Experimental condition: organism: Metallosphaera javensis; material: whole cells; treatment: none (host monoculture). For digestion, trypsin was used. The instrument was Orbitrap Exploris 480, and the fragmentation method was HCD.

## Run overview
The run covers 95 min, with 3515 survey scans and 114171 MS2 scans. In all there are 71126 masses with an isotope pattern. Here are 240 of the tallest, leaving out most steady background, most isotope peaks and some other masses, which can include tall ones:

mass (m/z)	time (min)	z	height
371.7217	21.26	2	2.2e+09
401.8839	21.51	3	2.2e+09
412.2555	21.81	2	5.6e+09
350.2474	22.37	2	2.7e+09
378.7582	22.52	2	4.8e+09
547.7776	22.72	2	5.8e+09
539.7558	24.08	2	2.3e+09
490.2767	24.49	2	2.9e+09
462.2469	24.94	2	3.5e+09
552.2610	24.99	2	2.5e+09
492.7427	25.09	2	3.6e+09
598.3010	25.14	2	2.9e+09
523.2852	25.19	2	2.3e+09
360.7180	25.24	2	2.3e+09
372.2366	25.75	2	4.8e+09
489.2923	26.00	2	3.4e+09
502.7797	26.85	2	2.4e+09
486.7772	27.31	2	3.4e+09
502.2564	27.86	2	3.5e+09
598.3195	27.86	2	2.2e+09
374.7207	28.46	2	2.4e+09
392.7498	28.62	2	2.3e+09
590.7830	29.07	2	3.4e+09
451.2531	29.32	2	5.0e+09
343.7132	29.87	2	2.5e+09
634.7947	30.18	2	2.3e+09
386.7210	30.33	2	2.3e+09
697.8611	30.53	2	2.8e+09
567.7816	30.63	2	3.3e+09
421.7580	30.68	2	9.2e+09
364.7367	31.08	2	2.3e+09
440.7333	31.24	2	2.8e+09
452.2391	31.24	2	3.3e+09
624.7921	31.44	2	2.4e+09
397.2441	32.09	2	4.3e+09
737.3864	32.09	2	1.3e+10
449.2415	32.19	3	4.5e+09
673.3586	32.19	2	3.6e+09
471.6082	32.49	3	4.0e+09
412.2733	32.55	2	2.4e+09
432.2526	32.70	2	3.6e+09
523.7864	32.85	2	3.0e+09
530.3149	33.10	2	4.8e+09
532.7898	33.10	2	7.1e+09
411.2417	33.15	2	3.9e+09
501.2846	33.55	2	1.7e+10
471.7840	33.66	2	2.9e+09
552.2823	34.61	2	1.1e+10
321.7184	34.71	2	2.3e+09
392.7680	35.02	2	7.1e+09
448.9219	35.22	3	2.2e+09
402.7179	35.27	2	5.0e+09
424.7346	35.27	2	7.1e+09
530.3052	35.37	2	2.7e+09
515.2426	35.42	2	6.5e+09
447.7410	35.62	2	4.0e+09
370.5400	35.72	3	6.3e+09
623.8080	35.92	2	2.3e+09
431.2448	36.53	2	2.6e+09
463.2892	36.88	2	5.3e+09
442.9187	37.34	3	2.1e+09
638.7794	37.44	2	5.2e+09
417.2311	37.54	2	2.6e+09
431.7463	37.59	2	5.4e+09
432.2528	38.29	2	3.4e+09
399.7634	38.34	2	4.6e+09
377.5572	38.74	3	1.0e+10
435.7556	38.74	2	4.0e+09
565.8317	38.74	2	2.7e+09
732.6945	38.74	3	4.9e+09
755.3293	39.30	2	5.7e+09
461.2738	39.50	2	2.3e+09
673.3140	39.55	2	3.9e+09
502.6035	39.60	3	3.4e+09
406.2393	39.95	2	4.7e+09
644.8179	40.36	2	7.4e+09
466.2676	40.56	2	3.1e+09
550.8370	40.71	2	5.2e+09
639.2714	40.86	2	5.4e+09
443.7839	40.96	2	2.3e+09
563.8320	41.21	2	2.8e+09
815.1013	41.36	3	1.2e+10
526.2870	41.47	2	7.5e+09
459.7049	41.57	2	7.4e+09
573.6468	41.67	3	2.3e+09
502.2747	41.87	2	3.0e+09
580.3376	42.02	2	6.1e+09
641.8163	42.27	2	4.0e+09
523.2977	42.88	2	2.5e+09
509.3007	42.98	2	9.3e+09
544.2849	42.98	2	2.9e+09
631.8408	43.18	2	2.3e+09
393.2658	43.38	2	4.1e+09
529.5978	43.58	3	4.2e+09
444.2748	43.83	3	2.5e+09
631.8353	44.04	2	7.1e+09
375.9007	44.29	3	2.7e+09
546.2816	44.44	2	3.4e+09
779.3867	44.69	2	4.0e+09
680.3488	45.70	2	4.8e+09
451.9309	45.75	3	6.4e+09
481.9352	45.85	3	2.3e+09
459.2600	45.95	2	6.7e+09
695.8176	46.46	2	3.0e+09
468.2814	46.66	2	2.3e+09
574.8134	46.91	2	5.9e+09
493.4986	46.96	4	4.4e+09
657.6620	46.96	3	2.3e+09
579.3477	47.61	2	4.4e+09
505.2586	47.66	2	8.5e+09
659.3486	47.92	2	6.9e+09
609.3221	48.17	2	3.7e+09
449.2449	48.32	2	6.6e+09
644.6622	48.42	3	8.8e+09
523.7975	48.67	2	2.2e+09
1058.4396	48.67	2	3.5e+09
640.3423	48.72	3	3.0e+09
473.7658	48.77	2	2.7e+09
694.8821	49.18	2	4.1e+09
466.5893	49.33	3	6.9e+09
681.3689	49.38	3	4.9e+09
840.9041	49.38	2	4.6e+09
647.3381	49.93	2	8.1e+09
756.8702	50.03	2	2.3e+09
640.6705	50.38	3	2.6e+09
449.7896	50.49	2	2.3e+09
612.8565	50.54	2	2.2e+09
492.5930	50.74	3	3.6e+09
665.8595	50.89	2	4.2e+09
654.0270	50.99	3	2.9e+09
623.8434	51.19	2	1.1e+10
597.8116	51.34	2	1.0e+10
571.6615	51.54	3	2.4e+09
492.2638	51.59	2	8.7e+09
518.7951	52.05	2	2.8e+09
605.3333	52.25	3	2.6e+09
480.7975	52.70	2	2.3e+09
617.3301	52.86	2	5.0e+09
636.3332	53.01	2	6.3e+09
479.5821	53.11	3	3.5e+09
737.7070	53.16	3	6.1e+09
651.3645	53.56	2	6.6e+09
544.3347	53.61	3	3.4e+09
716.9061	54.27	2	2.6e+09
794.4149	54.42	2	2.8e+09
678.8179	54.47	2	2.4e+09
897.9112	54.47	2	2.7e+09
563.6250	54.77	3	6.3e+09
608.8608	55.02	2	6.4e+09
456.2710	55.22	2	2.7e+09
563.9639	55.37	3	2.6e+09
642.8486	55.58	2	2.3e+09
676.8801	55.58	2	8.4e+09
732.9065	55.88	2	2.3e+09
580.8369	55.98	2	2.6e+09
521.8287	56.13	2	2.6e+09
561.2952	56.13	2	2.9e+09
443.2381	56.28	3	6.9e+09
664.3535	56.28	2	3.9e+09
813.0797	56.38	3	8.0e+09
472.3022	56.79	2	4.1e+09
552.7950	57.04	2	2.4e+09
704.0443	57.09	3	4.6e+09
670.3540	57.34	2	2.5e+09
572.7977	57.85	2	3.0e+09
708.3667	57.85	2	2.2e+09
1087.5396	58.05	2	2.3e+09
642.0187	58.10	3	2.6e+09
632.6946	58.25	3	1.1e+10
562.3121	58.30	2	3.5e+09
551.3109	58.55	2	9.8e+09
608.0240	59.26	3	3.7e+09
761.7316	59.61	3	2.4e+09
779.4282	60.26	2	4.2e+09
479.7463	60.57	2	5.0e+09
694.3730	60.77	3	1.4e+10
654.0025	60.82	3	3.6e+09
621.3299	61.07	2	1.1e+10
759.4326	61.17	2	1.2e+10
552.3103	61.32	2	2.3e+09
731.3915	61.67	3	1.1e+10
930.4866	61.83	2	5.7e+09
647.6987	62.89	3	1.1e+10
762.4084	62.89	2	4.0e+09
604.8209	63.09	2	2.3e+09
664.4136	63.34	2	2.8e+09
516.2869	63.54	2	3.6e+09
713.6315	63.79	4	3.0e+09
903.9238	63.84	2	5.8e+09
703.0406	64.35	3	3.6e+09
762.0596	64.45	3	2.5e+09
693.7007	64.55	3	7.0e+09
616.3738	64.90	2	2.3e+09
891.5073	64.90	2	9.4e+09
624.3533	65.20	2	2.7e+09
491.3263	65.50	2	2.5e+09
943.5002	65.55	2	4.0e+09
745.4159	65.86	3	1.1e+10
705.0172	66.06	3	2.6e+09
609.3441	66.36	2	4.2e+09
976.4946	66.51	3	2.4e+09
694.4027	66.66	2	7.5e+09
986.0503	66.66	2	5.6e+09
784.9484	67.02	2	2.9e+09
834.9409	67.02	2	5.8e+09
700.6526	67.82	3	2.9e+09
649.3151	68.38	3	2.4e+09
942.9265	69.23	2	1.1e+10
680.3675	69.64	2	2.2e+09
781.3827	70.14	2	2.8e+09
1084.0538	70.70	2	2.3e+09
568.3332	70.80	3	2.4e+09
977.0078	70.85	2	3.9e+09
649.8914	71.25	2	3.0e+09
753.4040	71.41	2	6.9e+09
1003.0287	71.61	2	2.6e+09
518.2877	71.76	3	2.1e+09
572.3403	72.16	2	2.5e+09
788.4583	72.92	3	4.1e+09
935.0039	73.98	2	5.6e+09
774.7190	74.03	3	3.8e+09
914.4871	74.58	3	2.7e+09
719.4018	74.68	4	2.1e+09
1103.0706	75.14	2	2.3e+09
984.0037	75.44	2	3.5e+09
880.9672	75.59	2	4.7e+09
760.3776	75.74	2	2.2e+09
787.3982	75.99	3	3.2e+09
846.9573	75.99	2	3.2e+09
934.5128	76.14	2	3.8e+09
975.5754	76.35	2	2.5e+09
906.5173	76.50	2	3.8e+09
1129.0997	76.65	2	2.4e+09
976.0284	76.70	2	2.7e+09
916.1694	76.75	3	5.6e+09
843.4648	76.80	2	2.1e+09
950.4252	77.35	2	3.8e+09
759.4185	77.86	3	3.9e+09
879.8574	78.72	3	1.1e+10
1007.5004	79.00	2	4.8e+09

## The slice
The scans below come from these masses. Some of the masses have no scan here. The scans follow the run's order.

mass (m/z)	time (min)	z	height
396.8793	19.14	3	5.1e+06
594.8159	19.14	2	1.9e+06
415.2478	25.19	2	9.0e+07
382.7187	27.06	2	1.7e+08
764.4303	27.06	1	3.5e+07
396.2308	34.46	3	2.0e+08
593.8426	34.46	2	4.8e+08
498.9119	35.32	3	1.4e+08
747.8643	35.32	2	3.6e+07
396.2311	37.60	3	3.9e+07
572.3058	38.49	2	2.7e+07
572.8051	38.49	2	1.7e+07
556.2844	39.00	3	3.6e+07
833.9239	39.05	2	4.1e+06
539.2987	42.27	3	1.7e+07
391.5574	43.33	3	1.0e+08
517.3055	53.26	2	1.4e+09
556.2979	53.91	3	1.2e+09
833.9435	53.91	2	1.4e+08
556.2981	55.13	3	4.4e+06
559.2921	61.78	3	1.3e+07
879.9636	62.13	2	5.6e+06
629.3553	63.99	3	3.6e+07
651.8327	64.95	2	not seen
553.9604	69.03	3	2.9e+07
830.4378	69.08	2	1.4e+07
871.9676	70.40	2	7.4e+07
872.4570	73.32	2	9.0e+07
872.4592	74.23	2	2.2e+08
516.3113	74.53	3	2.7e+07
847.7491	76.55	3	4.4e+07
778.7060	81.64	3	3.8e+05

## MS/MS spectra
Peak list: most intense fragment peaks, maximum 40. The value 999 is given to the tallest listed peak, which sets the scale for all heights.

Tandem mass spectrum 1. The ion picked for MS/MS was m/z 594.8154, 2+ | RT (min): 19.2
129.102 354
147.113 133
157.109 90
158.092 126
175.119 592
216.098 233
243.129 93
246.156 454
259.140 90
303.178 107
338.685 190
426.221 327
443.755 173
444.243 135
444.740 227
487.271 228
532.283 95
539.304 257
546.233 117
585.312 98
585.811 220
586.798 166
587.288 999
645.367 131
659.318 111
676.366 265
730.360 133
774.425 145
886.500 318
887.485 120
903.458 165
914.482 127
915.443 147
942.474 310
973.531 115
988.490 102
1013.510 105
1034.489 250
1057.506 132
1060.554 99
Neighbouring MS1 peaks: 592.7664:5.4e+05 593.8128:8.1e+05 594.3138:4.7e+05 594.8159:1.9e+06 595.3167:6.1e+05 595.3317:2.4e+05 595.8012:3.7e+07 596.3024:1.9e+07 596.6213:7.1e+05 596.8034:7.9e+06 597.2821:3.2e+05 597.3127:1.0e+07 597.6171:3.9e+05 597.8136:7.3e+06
Suggested sequence: TNSPLHIGHGR (high, 99%)
Matched peaks:
y1: 175.119
y4: 426.221
y5: 539.304
y6: 676.366
y6++: 338.685
y8: 886.500
y8++: 443.755
y9: 973.531
y9++: 487.271
b2: 216.098
y1-H2O: 157.109
y1-NH3: 158.092
parent-H2O++: 585.811

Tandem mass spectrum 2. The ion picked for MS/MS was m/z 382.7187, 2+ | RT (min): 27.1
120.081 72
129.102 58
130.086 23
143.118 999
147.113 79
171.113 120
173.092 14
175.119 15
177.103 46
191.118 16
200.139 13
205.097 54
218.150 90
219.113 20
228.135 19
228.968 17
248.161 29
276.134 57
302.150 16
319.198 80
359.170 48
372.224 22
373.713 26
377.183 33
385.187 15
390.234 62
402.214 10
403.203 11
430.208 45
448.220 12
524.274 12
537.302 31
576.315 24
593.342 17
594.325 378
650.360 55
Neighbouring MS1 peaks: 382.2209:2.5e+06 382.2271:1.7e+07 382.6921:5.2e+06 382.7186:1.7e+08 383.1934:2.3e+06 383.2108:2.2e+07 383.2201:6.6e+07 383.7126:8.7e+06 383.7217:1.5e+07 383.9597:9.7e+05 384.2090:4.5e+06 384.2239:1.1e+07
Suggested sequence: GIGFATAK (high, 99%)
Matched peaks:
y1: 147.113
y2: 218.150
y3: 319.198
y4: 390.234
y5: 537.302
y6: 594.325
b2: 171.113
b3: 228.135
y1-H2O: 129.102
y1-NH3: 130.086
y4-H2O: 372.224
y6-H2O: 576.315
a2: 143.118
a3: 200.139
parent-H2O++: 373.713
int. AT: 173.092
int. GF-CO: 177.103
int. FA-CO: 191.118
int. GF: 205.097
int. FA: 219.113
int. GFA: 276.134
int. GFAT: 377.183
imm(F): 120.081

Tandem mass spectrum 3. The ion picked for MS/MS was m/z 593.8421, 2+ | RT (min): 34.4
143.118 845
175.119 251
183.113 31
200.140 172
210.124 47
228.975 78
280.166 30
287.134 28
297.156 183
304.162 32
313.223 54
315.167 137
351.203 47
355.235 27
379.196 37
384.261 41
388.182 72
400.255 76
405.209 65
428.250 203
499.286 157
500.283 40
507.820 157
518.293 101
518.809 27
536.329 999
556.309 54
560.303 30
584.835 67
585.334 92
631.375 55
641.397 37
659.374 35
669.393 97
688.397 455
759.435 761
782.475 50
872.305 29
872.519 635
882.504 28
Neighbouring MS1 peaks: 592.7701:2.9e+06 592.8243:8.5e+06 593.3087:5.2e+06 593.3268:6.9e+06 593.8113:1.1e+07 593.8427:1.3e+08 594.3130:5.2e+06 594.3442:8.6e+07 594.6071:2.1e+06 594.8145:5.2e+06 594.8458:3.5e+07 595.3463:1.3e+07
Suggested sequence: unknown

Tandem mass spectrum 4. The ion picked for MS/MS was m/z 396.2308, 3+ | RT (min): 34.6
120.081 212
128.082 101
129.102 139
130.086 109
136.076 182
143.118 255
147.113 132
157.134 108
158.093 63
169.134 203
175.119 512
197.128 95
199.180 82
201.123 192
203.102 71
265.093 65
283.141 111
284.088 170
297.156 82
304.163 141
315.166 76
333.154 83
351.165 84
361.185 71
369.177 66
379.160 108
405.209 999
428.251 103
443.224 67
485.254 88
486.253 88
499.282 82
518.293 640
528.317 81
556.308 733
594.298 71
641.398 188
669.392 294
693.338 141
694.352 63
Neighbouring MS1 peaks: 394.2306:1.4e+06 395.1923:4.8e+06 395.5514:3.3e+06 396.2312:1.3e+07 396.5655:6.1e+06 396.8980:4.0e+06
Suggested sequence: unassigned

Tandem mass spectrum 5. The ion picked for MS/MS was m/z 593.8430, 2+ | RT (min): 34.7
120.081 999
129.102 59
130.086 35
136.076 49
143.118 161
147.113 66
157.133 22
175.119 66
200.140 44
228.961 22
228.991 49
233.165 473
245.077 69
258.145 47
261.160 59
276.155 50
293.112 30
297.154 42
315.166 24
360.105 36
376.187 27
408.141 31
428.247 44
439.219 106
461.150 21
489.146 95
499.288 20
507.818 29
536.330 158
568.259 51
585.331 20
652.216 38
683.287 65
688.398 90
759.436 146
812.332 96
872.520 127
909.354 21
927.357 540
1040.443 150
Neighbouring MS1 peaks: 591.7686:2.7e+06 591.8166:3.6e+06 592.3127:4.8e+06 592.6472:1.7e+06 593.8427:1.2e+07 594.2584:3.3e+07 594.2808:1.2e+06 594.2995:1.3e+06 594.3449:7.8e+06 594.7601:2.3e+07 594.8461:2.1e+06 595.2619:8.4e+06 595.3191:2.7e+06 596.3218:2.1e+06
Suggested sequence: unassigned

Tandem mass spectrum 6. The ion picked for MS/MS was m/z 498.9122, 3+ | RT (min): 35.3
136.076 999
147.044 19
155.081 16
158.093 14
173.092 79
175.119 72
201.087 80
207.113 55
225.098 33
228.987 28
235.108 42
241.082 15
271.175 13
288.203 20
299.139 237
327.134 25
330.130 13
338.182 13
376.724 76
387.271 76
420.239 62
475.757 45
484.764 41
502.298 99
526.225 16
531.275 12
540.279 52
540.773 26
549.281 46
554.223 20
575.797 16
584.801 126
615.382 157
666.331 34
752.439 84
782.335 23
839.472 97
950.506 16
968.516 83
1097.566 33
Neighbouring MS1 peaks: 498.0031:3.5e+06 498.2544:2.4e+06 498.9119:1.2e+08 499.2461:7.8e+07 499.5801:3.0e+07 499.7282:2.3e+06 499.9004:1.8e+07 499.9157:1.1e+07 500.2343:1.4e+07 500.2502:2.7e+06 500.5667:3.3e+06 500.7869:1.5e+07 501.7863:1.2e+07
Suggested sequence: not identified

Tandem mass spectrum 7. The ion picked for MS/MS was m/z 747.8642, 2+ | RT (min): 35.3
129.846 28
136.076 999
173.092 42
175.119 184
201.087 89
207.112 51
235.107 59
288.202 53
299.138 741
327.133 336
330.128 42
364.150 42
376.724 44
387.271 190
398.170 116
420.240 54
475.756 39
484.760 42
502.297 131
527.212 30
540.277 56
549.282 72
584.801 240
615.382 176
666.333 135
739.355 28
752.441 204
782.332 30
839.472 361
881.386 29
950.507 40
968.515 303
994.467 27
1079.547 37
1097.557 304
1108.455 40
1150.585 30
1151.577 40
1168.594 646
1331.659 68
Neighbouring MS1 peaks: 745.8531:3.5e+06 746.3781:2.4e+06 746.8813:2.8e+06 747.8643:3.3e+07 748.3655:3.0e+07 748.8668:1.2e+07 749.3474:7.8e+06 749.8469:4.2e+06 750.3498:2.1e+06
Suggested sequence: no confident match

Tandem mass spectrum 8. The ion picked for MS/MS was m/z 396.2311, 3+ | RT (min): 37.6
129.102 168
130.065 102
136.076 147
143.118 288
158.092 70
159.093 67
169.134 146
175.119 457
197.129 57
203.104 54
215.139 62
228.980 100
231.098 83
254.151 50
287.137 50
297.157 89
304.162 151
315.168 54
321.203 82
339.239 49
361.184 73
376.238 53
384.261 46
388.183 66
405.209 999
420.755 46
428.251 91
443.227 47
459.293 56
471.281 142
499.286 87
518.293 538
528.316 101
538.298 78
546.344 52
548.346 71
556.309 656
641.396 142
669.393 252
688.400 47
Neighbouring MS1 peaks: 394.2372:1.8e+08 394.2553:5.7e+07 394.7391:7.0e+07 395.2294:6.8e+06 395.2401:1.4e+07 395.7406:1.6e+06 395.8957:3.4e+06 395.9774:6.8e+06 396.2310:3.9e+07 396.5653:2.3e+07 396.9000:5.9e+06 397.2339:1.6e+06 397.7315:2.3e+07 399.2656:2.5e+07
Suggested sequence: none found

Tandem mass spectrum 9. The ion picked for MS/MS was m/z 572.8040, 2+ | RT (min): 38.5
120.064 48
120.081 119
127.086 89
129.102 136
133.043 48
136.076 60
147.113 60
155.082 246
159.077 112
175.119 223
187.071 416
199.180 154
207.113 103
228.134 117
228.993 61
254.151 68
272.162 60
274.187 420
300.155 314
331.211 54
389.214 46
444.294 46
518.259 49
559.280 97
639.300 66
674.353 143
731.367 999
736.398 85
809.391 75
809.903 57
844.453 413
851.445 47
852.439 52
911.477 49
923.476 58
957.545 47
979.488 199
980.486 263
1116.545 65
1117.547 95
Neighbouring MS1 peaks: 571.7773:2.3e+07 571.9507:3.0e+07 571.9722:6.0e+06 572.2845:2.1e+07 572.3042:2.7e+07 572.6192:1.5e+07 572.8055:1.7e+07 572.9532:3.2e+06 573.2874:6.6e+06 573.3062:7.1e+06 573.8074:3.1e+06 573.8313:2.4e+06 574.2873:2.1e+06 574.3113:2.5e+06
Suggested sequence: GEIIGGVEDVR isolated at M+1 (high, 99%)
Matched peaks:
y1: 175.119
y2: 274.187
y3: 389.214
y4: 518.259
y6: 674.353
y7: 731.367
y8: 844.453
y9: 957.545
b2: 187.071
b3: 300.155
a2: 159.077
a3: 272.162
int. IGG: 228.134

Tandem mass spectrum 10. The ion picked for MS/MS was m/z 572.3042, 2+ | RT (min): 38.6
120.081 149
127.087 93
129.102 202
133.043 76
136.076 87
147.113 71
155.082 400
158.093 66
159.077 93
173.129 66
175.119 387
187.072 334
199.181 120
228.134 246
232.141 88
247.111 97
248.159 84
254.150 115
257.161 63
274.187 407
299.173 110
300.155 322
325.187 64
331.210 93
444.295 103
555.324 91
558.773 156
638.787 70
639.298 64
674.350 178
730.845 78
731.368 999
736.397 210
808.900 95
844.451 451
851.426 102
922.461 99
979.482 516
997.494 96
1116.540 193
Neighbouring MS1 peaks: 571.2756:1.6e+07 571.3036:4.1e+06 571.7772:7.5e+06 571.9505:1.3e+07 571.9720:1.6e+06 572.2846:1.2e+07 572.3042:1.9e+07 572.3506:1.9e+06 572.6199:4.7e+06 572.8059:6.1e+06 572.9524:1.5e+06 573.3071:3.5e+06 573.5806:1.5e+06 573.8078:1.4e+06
Suggested sequence: GEIIGGVEDVR (high, 99%)
Matched peaks:
y1: 175.119
y2: 274.187
y6: 674.350
y7: 731.368
y8: 844.451
b2: 187.072
b3: 300.155
y1-NH3: 158.093
y2-NH3: 257.161
a2: 159.077
int. IGG: 228.134

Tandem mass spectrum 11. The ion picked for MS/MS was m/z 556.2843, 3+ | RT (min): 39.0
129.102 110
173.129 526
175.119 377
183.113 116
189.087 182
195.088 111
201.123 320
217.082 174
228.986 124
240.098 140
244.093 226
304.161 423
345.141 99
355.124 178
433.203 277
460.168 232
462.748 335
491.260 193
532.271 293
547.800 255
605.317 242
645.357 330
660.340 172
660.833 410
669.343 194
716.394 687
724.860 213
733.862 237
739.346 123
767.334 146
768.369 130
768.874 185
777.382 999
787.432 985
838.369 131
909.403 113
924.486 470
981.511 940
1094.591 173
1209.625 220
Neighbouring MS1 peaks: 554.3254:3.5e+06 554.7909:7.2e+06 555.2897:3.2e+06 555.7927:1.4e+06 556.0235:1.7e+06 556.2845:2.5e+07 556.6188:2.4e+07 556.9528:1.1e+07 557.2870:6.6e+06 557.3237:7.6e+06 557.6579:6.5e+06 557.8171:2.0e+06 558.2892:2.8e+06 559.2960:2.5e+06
Suggested sequence: ISEQDLGHAALVEER (high, 99%)
Matched peaks:
y1: 175.119
y2: 304.161
y3: 433.203
y4: 532.271
y5: 645.357
y6: 716.394
y7: 787.432
y8: 924.486
y8++: 462.748
y9: 981.511
y9++: 491.260
y10: 1094.591
y10++: 547.800
y11: 1209.625
y11++: 605.317
y12++: 669.343
y13++: 733.862
y14++: 777.382
b2: 201.123
y12-H2O++: 660.340
y12-NH3++: 660.833
y13-H2O++: 724.860
y14-H2O++: 768.369
y14-NH3++: 768.874
b2-H2O: 183.113
a2: 173.129
int. SE-CO: 189.087
int. GH: 195.088
int. SE: 217.082
int. QD: 244.093
int. SEQ: 345.141
int. SEQD: 460.168

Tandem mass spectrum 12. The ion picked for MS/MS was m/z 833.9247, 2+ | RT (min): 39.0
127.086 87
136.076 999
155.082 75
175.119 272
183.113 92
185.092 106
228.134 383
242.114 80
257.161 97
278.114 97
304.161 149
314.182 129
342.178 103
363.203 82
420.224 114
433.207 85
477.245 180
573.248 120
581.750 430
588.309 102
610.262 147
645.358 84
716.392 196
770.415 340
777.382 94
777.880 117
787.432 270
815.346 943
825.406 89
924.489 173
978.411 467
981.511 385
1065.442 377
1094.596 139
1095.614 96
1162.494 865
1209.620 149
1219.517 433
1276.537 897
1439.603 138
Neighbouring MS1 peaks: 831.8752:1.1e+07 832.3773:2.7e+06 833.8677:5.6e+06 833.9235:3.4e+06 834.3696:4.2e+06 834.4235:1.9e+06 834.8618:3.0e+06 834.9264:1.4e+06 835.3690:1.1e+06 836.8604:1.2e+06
Same neutral mass as scan 11, in a different charge state and at about the same time. Shared peaks include scan 11's y5, y6, y7, y8, y9, y10, y11 and y14++.
Suggested sequence: ISEQDLGHAALVEER (high, 99%)
Matched peaks:
y1: 175.119
y2: 304.161
y3: 433.207
y5: 645.358
y6: 716.392
y7: 787.432
y8: 924.489
y9: 981.511
y10: 1094.596
y11: 1209.620
y14++: 777.382
b5: 573.248
b2-H2O: 183.113
parent-NH3++: 825.406
y14++ M+1: 777.880

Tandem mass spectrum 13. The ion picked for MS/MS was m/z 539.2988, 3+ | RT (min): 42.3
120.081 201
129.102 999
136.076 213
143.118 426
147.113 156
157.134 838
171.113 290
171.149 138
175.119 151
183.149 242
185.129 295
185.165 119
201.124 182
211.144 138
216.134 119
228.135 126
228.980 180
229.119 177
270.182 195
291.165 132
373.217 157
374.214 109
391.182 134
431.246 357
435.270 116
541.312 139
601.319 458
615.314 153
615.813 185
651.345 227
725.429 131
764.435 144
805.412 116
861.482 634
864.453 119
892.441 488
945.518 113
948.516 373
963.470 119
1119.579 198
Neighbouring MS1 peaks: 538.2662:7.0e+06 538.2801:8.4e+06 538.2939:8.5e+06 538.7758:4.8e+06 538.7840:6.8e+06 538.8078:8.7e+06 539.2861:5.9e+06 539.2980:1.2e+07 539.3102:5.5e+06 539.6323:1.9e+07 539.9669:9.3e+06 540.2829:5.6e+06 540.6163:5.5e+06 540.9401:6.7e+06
Suggested sequence: GLVVQSSGYALHLSGK (high, 99%)
Matched peaks:
y1: 147.113
y3: 291.165
y5: 541.312
y7: 725.429
y9: 945.518
y11: 1119.579
b2: 171.113
b3: 270.182
y1-H2O: 129.102
y12-H2O++: 615.314
y12-NH3++: 615.813
a2: 143.118
int. ALHL: 435.270
imm(Y): 136.076

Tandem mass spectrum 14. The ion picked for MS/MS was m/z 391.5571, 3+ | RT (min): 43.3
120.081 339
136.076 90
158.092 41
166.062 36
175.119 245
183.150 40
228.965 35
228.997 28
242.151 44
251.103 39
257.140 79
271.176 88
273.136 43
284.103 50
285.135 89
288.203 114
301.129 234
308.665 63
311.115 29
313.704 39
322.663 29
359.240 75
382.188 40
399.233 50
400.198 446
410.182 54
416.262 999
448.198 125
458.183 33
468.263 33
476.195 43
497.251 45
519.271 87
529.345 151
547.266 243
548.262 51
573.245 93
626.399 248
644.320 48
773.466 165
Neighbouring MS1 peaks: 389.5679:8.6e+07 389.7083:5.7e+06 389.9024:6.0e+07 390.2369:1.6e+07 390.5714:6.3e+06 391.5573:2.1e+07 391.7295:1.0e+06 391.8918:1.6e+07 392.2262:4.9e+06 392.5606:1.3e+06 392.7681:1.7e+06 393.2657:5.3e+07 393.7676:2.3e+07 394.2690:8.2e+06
Suggested sequence: VYHFPLGALR (high, 99%)
Matched peaks:
y1: 175.119
y2: 288.203
y3: 359.240
y4: 416.262
y5: 529.345
y6: 626.399
y6++: 313.704
y7: 773.466
b3: 400.198
b4: 547.266
b5: 644.320
b5++: 322.663
y1-NH3: 158.092
y2-NH3: 271.176
y4-NH3: 399.233
b3-H2O: 382.188
a4: 519.271
int. LGA: 242.151
int. HF-CO: 257.140
int. YH-CO: 273.136
int. HF: 285.135
int. YH: 301.129
int. YHF: 448.198
imm(F): 120.081
imm(Y): 136.076

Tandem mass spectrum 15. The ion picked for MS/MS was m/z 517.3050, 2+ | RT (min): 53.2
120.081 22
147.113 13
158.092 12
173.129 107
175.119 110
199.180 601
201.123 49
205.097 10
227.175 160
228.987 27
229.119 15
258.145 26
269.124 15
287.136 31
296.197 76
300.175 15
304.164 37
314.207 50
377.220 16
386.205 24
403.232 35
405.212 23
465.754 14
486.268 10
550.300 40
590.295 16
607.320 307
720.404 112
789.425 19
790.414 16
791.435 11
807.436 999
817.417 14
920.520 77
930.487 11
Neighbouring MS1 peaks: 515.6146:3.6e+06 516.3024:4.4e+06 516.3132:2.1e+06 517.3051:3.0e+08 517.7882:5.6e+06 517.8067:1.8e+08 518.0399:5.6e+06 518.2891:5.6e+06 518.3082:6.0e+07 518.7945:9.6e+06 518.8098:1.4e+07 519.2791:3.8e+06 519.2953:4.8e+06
Suggested sequence: LISIGFVER (high, 99%)
Matched peaks:
y1: 175.119
y2: 304.164
y3: 403.232
y4: 550.300
y5: 607.320
y6: 720.404
y7: 807.436
y8: 920.520
b2: 227.175
b3: 314.207
y1-NH3: 158.092
y2-NH3: 287.136
y3-NH3: 386.205
y5-NH3: 590.295
y7-H2O: 789.425
y7-NH3: 790.414
b3-H2O: 296.197
a2: 199.180
int. IS-CO: 173.129
int. IS: 201.123
int. GF: 205.097
int. VE: 229.119
int. SIG: 258.145
int. SIGF: 405.212
imm(F): 120.081

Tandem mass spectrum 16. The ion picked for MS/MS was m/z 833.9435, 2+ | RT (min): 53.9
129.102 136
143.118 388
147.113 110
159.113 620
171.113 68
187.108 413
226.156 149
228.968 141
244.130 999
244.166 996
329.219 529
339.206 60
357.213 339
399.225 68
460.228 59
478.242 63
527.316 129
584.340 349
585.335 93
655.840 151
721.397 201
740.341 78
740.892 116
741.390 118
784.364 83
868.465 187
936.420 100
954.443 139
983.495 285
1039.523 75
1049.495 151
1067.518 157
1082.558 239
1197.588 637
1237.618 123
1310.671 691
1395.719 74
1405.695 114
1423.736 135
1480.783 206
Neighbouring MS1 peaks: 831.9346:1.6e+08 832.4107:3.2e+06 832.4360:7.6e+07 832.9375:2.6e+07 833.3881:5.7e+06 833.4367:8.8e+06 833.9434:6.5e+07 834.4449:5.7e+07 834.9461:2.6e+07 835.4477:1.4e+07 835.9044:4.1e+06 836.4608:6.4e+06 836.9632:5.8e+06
Suggested sequence: SVGIIDVDFHGPSVPK (high, 99%)
Matched peaks:
y1: 147.113
y2: 244.166
y5: 527.316
y6: 584.340
y7: 721.397
y8: 868.465
y9: 983.495
y10: 1082.558
y11: 1197.588
y12: 1310.671
y12++: 655.840
y14: 1480.783
y14++: 740.892
b2: 187.108
b3: 244.130
b4: 357.213
b12: 1237.618
b14: 1423.736
y1-H2O: 129.102
y2-H2O: 226.156
b4-H2O: 339.206
b14-H2O: 1405.695
a2: 159.113
a4: 329.219
a14: 1395.719
int. GI-CO: 143.118
int. GI: 171.113
int. GIID: 399.225
y14++ M+1: 741.390

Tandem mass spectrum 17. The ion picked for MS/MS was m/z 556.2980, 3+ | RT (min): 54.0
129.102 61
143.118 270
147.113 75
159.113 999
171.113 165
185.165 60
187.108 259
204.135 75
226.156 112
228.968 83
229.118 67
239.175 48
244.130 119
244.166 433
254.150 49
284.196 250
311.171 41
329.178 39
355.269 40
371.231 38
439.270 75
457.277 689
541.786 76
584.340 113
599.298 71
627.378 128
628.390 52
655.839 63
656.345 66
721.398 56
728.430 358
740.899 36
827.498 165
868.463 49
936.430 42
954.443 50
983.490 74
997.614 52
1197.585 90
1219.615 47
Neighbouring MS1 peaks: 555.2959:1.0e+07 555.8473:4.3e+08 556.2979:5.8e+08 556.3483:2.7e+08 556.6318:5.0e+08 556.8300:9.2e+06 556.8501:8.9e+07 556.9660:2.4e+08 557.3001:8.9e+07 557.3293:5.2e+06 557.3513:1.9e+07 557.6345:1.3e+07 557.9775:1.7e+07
The same neutral mass as scan 16, at another charge and at about the same time. Recurring here: that scan's y2, y6, y7, y8, y9, y11, y12++ and y14++.
Suggested sequence: SVGIIDVDFHGPSVPK (high, 99%)
Matched peaks:
y1: 147.113
y2: 244.166
y6: 584.340
y7: 721.398
y8: 868.463
y9: 983.490
y10++: 541.786
y11: 1197.585
y11++: 599.298
y12++: 655.839
y14++: 740.899
b2: 187.108
b3: 244.130
y1-H2O: 129.102
y2-H2O: 226.156
b12-H2O: 1219.615
a2: 159.113
int. GI-CO: 143.118
int. GI: 171.113
int. ID: 229.118
int. GII: 284.196
y12++ M+1: 656.345

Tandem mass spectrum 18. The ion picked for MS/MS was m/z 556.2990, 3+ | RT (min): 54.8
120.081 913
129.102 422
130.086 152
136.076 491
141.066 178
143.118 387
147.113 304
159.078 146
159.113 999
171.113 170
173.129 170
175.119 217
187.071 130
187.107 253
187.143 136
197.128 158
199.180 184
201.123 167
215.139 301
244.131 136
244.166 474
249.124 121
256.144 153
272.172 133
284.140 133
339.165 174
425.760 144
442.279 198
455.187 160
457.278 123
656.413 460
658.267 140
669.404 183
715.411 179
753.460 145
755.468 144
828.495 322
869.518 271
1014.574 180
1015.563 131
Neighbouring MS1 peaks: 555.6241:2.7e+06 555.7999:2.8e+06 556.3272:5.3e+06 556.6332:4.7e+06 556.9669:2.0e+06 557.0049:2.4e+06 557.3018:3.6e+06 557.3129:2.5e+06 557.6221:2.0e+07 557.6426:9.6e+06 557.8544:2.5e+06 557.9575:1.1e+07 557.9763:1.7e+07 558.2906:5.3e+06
Same neutral mass as scan 16, at another charge. Shared peaks include that scan's b2, b3, y1 and y2.
Suggested sequence: SVGIIDVDFHGPSVPK (fairly high, 90%)
Matched peaks:
y1: 147.113
y2: 244.166
b2: 187.107
b3: 244.131
y1-H2O: 129.102
y1-NH3: 130.086
a2: 159.113
imm(F): 120.081

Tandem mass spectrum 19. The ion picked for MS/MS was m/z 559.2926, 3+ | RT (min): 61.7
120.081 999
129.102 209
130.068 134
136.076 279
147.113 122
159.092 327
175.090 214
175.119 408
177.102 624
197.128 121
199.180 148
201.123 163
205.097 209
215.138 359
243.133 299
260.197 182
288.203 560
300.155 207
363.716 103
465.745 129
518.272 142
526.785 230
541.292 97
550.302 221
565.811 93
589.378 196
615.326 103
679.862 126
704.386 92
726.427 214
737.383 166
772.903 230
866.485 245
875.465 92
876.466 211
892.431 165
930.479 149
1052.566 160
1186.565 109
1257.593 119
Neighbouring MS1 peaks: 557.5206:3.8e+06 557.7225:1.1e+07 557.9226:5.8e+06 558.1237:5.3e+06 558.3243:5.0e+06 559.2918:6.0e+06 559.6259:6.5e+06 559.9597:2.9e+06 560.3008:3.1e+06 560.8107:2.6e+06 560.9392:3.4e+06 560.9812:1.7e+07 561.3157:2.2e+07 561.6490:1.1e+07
Suggested sequence: GFIEIWGM(ox)HSLLTR (fairly high, 90%)
Matched peaks:
y1: 175.119
y6: 726.427
y6++: 363.716
y8: 930.479
y8++: 465.745
y10++: 615.326
b2: 205.097
y8-CH4SO: 866.485
y9-CH4SO: 1052.566
a2: 177.102
imm(F): 120.081
imm(W): 159.092

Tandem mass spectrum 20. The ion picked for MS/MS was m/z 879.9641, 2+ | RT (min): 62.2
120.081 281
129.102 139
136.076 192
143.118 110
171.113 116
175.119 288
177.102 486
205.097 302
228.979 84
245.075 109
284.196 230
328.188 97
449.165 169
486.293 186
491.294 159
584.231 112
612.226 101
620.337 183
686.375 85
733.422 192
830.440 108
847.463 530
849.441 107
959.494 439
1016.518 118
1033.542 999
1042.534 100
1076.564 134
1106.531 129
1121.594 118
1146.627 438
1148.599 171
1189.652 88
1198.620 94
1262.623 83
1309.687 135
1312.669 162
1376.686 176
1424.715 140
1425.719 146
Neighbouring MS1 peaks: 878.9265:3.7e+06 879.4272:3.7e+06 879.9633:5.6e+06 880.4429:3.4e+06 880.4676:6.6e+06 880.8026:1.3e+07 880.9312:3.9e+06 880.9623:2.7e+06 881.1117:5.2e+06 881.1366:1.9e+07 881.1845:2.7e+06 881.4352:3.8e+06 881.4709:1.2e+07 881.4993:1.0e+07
Suggested sequence: GILVNGVM(ox)PGWTLTER (fairly high, 90%)
Matched peaks:
y1: 175.119
y8: 959.494
y9: 1106.531
y11: 1262.623
b2: 171.113
b3: 284.196
y9-CH4SO: 1042.534
y11-CH4SO: 1198.620
y12-CH4SO: 1312.669
a2: 143.118

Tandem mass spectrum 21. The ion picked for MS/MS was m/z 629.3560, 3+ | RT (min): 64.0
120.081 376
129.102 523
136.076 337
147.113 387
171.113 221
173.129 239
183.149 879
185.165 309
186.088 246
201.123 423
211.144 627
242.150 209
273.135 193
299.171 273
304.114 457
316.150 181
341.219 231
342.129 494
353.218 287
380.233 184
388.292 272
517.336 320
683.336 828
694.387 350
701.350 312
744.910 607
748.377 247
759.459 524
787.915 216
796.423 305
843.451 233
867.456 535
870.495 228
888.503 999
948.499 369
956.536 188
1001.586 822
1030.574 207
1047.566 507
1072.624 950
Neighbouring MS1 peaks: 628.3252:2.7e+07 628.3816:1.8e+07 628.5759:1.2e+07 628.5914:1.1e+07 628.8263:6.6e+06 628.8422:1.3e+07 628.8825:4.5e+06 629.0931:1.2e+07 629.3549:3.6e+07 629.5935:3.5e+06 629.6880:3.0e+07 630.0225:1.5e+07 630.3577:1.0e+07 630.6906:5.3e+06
Suggested sequence: QGLVTSDIALEEIEKLK (high, 99%)
Matched peaks:
y1: 147.113
y3: 388.292
y4: 517.336
y6: 759.459
y6++: 380.233
y7: 888.503
y8: 1001.586
y9: 1072.624
y12++: 694.387
y13++: 744.910
b2: 186.088
b3: 299.171
b7: 701.350
y1-H2O: 129.102
y7-H2O: 870.495
b7-H2O: 683.336
b8-H2O: 796.423
b9-H2O: 867.456
int. GL: 171.113
int. VT-CO: 173.129
int. VT: 201.123
int. TSD: 304.114
int. SDI: 316.150

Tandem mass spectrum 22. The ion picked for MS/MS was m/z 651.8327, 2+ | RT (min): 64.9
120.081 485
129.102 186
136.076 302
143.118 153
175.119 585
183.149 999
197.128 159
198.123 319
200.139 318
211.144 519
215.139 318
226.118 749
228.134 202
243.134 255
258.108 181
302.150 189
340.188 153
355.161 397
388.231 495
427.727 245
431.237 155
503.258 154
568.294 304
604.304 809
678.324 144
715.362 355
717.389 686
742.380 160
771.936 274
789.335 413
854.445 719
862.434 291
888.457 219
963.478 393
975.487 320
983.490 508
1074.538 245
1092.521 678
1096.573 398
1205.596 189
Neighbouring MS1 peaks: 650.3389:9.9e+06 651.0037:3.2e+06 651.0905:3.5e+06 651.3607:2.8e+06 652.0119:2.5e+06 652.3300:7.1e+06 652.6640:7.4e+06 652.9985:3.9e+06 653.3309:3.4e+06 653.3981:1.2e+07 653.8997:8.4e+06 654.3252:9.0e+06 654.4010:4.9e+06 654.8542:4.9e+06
Suggested sequence: PIETFFHAAGGR (high, 99%)
Matched peaks:
y1: 175.119
y5: 431.237
y6: 568.294
y7: 715.362
y8: 862.434
y9: 963.478
y10: 1092.521
y11: 1205.596
b2: 211.144
b3: 340.188
a2: 183.149
imm(F): 120.081

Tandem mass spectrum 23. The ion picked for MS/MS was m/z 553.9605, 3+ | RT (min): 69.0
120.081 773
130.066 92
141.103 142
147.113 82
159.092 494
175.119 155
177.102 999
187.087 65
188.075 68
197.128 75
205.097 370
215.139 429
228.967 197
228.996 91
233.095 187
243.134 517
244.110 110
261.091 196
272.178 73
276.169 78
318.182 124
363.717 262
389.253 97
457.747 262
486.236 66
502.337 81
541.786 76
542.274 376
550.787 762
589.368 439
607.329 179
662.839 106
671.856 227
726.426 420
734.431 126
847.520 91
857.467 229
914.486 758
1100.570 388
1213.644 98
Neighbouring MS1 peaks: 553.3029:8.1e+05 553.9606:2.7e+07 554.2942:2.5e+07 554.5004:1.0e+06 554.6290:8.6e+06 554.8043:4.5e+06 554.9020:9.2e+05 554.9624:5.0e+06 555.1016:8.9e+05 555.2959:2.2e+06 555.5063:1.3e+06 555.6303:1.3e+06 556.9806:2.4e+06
Against scan 19, this peptide measures about 16.00 Da lighter. Shared peaks include scan 19's b2, y1, y6 and y6++. Shifted by that mass, divided by the ion's charge: that scan's y8 to 914.486, y8++ to 457.747, y10++ to 607.329.
Suggested sequence: GFIEIWGMHSLLTR (high, 99%)
Matched peaks:
y1: 175.119
y2: 276.169
y3: 389.253
y4: 502.337
y5: 589.368
y6: 726.426
y6++: 363.717
y7: 857.467
y8: 914.486
y8++: 457.747
y9: 1100.570
y9++: 550.787
y10: 1213.644
y10++: 607.329
y11++: 671.856
b2: 205.097
b3: 318.182
y9-H2O++: 541.786
y9-NH3++: 542.274
y11-H2O++: 662.839
b2-H2O: 187.087
a2: 177.102
int. LT-H2O: 197.128
int. LT: 215.139
int. IE: 243.134
int. WG: 244.110
int. EIWG: 486.236
imm(F): 120.081
imm(W): 159.092

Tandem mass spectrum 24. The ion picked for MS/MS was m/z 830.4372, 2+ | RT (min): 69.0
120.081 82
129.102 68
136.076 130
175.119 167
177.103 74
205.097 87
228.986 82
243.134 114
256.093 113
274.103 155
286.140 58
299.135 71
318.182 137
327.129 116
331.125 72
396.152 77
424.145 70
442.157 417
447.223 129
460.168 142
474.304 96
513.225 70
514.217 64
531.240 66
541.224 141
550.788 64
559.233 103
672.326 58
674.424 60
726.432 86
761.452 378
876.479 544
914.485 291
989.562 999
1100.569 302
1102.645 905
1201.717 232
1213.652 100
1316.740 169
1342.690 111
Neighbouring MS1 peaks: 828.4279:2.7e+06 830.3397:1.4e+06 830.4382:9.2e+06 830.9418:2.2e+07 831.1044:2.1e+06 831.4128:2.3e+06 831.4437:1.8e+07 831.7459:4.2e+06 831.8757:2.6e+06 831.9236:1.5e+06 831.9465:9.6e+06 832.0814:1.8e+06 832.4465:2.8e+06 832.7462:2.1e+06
Same neutral mass as scan 23, in a different charge state and at about the same time. Shared peaks include scan 23's b2, b3, y1, y6, y8, y9, y9++ and y10.
Suggested sequence: GFIEIWGMHSLLTR (high, 99%)
Matched peaks:
y1: 175.119
y6: 726.432
y8: 914.485
y9: 1100.569
y9++: 550.788
y10: 1213.652
y11: 1342.690
b2: 205.097
b3: 318.182
b4: 447.223
a2: 177.103
imm(F): 120.081

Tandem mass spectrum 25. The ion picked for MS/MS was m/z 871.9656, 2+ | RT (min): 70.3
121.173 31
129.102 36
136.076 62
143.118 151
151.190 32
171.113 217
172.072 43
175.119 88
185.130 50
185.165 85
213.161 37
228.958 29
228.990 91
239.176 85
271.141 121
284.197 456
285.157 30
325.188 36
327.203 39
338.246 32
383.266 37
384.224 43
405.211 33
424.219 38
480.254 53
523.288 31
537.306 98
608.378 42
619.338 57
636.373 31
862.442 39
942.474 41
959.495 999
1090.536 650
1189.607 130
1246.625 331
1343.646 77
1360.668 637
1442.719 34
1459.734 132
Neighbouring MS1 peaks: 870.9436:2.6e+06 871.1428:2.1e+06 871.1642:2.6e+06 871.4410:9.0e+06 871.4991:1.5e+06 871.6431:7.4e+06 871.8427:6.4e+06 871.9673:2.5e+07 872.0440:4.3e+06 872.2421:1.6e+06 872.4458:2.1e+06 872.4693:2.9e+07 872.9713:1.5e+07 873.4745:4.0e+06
Compared with scan 20, this peptide measures about 16.00 Da lighter. The peaks in common include scan 20's b2, b3, y1 and y8. Shifted by that mass: that scan's y9 to 1090.536, y11 to 1246.625.
Suggested sequence: GILVNGVMPGWTLTER (high, 99%)
Matched peaks:
y1: 175.119
y3: 405.211
y5: 619.338
y7: 862.442
y8: 959.495
y8++: 480.254
y9: 1090.536
y10: 1189.607
y11: 1246.625
y12: 1360.668
y13: 1459.734
b2: 171.113
b3: 284.197
b4: 383.266
y8-NH3: 942.474
y12-NH3: 1343.646
y13-NH3: 1442.719
b6-NH3: 537.306
b7-NH3: 636.373
a2: 143.118
int. NG: 172.072
int. LV-CO: 185.165
int. LV: 213.161
int. VNG: 271.141
int. LVN: 327.203
int. LVNG: 384.224

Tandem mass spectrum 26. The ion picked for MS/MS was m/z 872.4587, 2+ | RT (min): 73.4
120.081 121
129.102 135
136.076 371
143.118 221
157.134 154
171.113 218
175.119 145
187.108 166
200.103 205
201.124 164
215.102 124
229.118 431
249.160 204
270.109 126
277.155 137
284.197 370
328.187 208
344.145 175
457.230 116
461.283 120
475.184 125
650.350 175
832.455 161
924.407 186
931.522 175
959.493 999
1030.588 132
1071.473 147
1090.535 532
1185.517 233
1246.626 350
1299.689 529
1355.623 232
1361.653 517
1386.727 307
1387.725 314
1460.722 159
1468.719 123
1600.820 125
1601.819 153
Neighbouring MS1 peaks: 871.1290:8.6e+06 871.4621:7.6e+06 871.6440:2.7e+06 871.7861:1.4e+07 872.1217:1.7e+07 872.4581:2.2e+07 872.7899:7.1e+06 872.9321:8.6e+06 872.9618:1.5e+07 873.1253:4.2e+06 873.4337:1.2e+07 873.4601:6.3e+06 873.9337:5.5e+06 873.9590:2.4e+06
Against scan 25, this peptide measures about 0.99 Da heavier. Shared peaks include that scan's b2, b3, y1, y8, y9 and y11. Moved by the same mass: scan 25's y12 to 1361.653, y13 to 1460.722.
Suggested sequence: GILVN(deam)GVMPGWTLTER (fairly high, 90%)
Matched peaks:
y1: 175.119
y8: 959.493
y9: 1090.535
y11: 1246.626
y12: 1361.653
y13: 1460.722
b2: 171.113
b3: 284.197
a2: 143.118
int. LVN(deam): 328.187

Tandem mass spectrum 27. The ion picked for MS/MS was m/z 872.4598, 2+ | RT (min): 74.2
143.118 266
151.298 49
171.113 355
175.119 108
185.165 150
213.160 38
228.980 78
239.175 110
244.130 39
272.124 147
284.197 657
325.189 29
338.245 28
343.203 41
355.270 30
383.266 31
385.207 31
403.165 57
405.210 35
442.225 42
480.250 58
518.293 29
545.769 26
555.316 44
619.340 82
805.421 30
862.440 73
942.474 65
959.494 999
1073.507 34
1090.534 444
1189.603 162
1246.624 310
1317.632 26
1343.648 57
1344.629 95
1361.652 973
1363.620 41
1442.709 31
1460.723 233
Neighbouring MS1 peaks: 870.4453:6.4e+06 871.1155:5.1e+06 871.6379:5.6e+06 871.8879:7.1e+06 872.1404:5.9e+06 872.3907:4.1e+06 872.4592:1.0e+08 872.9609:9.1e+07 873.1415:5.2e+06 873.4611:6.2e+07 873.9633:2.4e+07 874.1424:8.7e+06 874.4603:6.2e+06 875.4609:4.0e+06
The same precursor as scan 26. Shared peaks include scan 26's b2, b3, y1, y8, y9, y11, y12 and y13.
Suggested sequence: GILVN(deam)GVMPGWTLTER (high, 99%)
Matched peaks:
y1: 175.119
y3: 405.210
y4: 518.293
y5: 619.340
y6: 805.421
y7: 862.440
y8: 959.494
y8++: 480.250
y9: 1090.534
y9++: 545.769
y10: 1189.603
y11: 1246.624
y12: 1361.652
y13: 1460.723
b2: 171.113
b3: 284.197
b4: 383.266
b6: 555.316
y8-NH3: 942.474
y9-NH3: 1073.507
y12-H2O: 1343.648
y12-NH3: 1344.629
y13-H2O: 1442.709
a2: 143.118
a4: 355.270
int. LV-CO: 185.165
int. LV: 213.160
int. VN(deam)G: 272.124
int. LVN(deam)G: 385.207
int. N(deam)GVM: 403.165

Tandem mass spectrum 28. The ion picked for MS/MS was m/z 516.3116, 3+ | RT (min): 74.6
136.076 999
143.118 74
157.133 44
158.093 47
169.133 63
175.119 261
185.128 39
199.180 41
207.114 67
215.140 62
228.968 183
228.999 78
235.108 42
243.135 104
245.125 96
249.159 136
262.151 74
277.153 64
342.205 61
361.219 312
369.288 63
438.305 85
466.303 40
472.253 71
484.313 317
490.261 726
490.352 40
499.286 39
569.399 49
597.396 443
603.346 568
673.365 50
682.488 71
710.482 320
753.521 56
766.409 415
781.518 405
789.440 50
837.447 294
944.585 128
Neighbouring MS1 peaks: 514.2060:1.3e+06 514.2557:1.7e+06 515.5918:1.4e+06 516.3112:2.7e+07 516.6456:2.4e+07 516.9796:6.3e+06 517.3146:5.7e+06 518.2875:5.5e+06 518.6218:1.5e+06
Suggested sequence: K(me)ILDLLAYLEVSR (fairly high, 90%)
Matched peaks:
y1: 175.119
y2: 262.151
y3: 361.219
y4: 490.261
y5: 603.346
y6: 766.409
y7: 837.447
b3: 369.288
b4: 484.313
b5: 597.396
b6: 710.482
b7: 781.518
b8: 944.585
y1-NH3: 158.093
y2-NH3: 245.125
y4-H2O: 472.253
b4-H2O: 466.303
a5: 569.399
a6: 682.488
a7: 753.521
int. LA-CO: 157.133
int. LA: 185.128
int. AY-CO: 207.114
int. LE-CO: 215.140
int. AY: 235.108
int. LE: 243.135
int. YL-CO: 249.159
int. YL: 277.153
int. ILD: 342.205
imm(Y): 136.076

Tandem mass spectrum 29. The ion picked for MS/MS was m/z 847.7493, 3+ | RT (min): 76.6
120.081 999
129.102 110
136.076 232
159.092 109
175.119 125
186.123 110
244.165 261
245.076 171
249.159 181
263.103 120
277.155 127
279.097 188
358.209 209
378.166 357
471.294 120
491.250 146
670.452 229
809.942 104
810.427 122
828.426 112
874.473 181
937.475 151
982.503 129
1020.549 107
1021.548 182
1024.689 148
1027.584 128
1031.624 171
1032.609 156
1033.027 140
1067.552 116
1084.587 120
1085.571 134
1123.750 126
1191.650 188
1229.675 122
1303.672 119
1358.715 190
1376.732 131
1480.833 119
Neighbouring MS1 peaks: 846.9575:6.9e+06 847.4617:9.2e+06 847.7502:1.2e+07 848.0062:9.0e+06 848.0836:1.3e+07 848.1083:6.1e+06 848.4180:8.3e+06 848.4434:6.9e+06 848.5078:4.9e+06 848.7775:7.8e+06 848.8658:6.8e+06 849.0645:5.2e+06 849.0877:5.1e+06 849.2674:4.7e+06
Suggested sequence: none found

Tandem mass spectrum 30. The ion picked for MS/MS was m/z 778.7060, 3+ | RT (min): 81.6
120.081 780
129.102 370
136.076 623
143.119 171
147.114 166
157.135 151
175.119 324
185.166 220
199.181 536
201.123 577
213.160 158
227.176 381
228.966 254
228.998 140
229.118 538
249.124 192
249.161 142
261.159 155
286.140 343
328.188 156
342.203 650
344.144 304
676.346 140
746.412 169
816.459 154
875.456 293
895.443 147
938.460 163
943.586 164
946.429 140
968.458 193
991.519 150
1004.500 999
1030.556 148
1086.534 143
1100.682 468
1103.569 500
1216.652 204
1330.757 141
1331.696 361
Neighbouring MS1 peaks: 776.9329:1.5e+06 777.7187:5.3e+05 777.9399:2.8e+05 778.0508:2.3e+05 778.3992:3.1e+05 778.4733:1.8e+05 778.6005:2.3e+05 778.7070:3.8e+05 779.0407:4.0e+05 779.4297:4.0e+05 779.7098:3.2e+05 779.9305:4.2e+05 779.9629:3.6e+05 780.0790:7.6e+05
Suggested sequence: not identified

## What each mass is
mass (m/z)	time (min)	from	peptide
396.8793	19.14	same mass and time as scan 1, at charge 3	TNSPLHIGHGR
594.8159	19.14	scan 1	TNSPLHIGHGR
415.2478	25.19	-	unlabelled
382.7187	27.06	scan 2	GIGFATAK
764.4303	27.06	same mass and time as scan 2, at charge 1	GIGFATAK
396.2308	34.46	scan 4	unlabelled
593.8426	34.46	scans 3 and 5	unlabelled
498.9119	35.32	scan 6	unlabelled
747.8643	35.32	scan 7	unlabelled
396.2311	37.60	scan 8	unlabelled
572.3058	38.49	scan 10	GEIIGGVEDVR
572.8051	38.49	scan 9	GEIIGGVEDVR isolated at M+1
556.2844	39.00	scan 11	ISEQDLGHAALVEER
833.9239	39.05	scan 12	ISEQDLGHAALVEER
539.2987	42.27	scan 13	GLVVQSSGYALHLSGK
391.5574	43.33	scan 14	VYHFPLGALR
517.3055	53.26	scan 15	LISIGFVER
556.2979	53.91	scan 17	SVGIIDVDFHGPSVPK
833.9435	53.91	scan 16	SVGIIDVDFHGPSVPK
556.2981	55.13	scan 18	SVGIIDVDFHGPSVPK
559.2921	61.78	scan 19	GFIEIWGM(ox)HSLLTR
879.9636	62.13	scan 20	GILVNGVM(ox)PGWTLTER
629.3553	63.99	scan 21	QGLVTSDIALEEIEKLK
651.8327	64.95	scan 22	PIETFFHAAGGR
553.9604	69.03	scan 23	GFIEIWGMHSLLTR
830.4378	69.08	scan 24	GFIEIWGMHSLLTR
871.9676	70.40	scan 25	GILVNGVMPGWTLTER
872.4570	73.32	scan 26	GILVN(deam)GVMPGWTLTER
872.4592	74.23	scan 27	GILVN(deam)GVMPGWTLTER
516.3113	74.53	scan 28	K(me)ILDLLAYLEVSR
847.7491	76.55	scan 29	unlabelled
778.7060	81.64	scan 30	unlabelled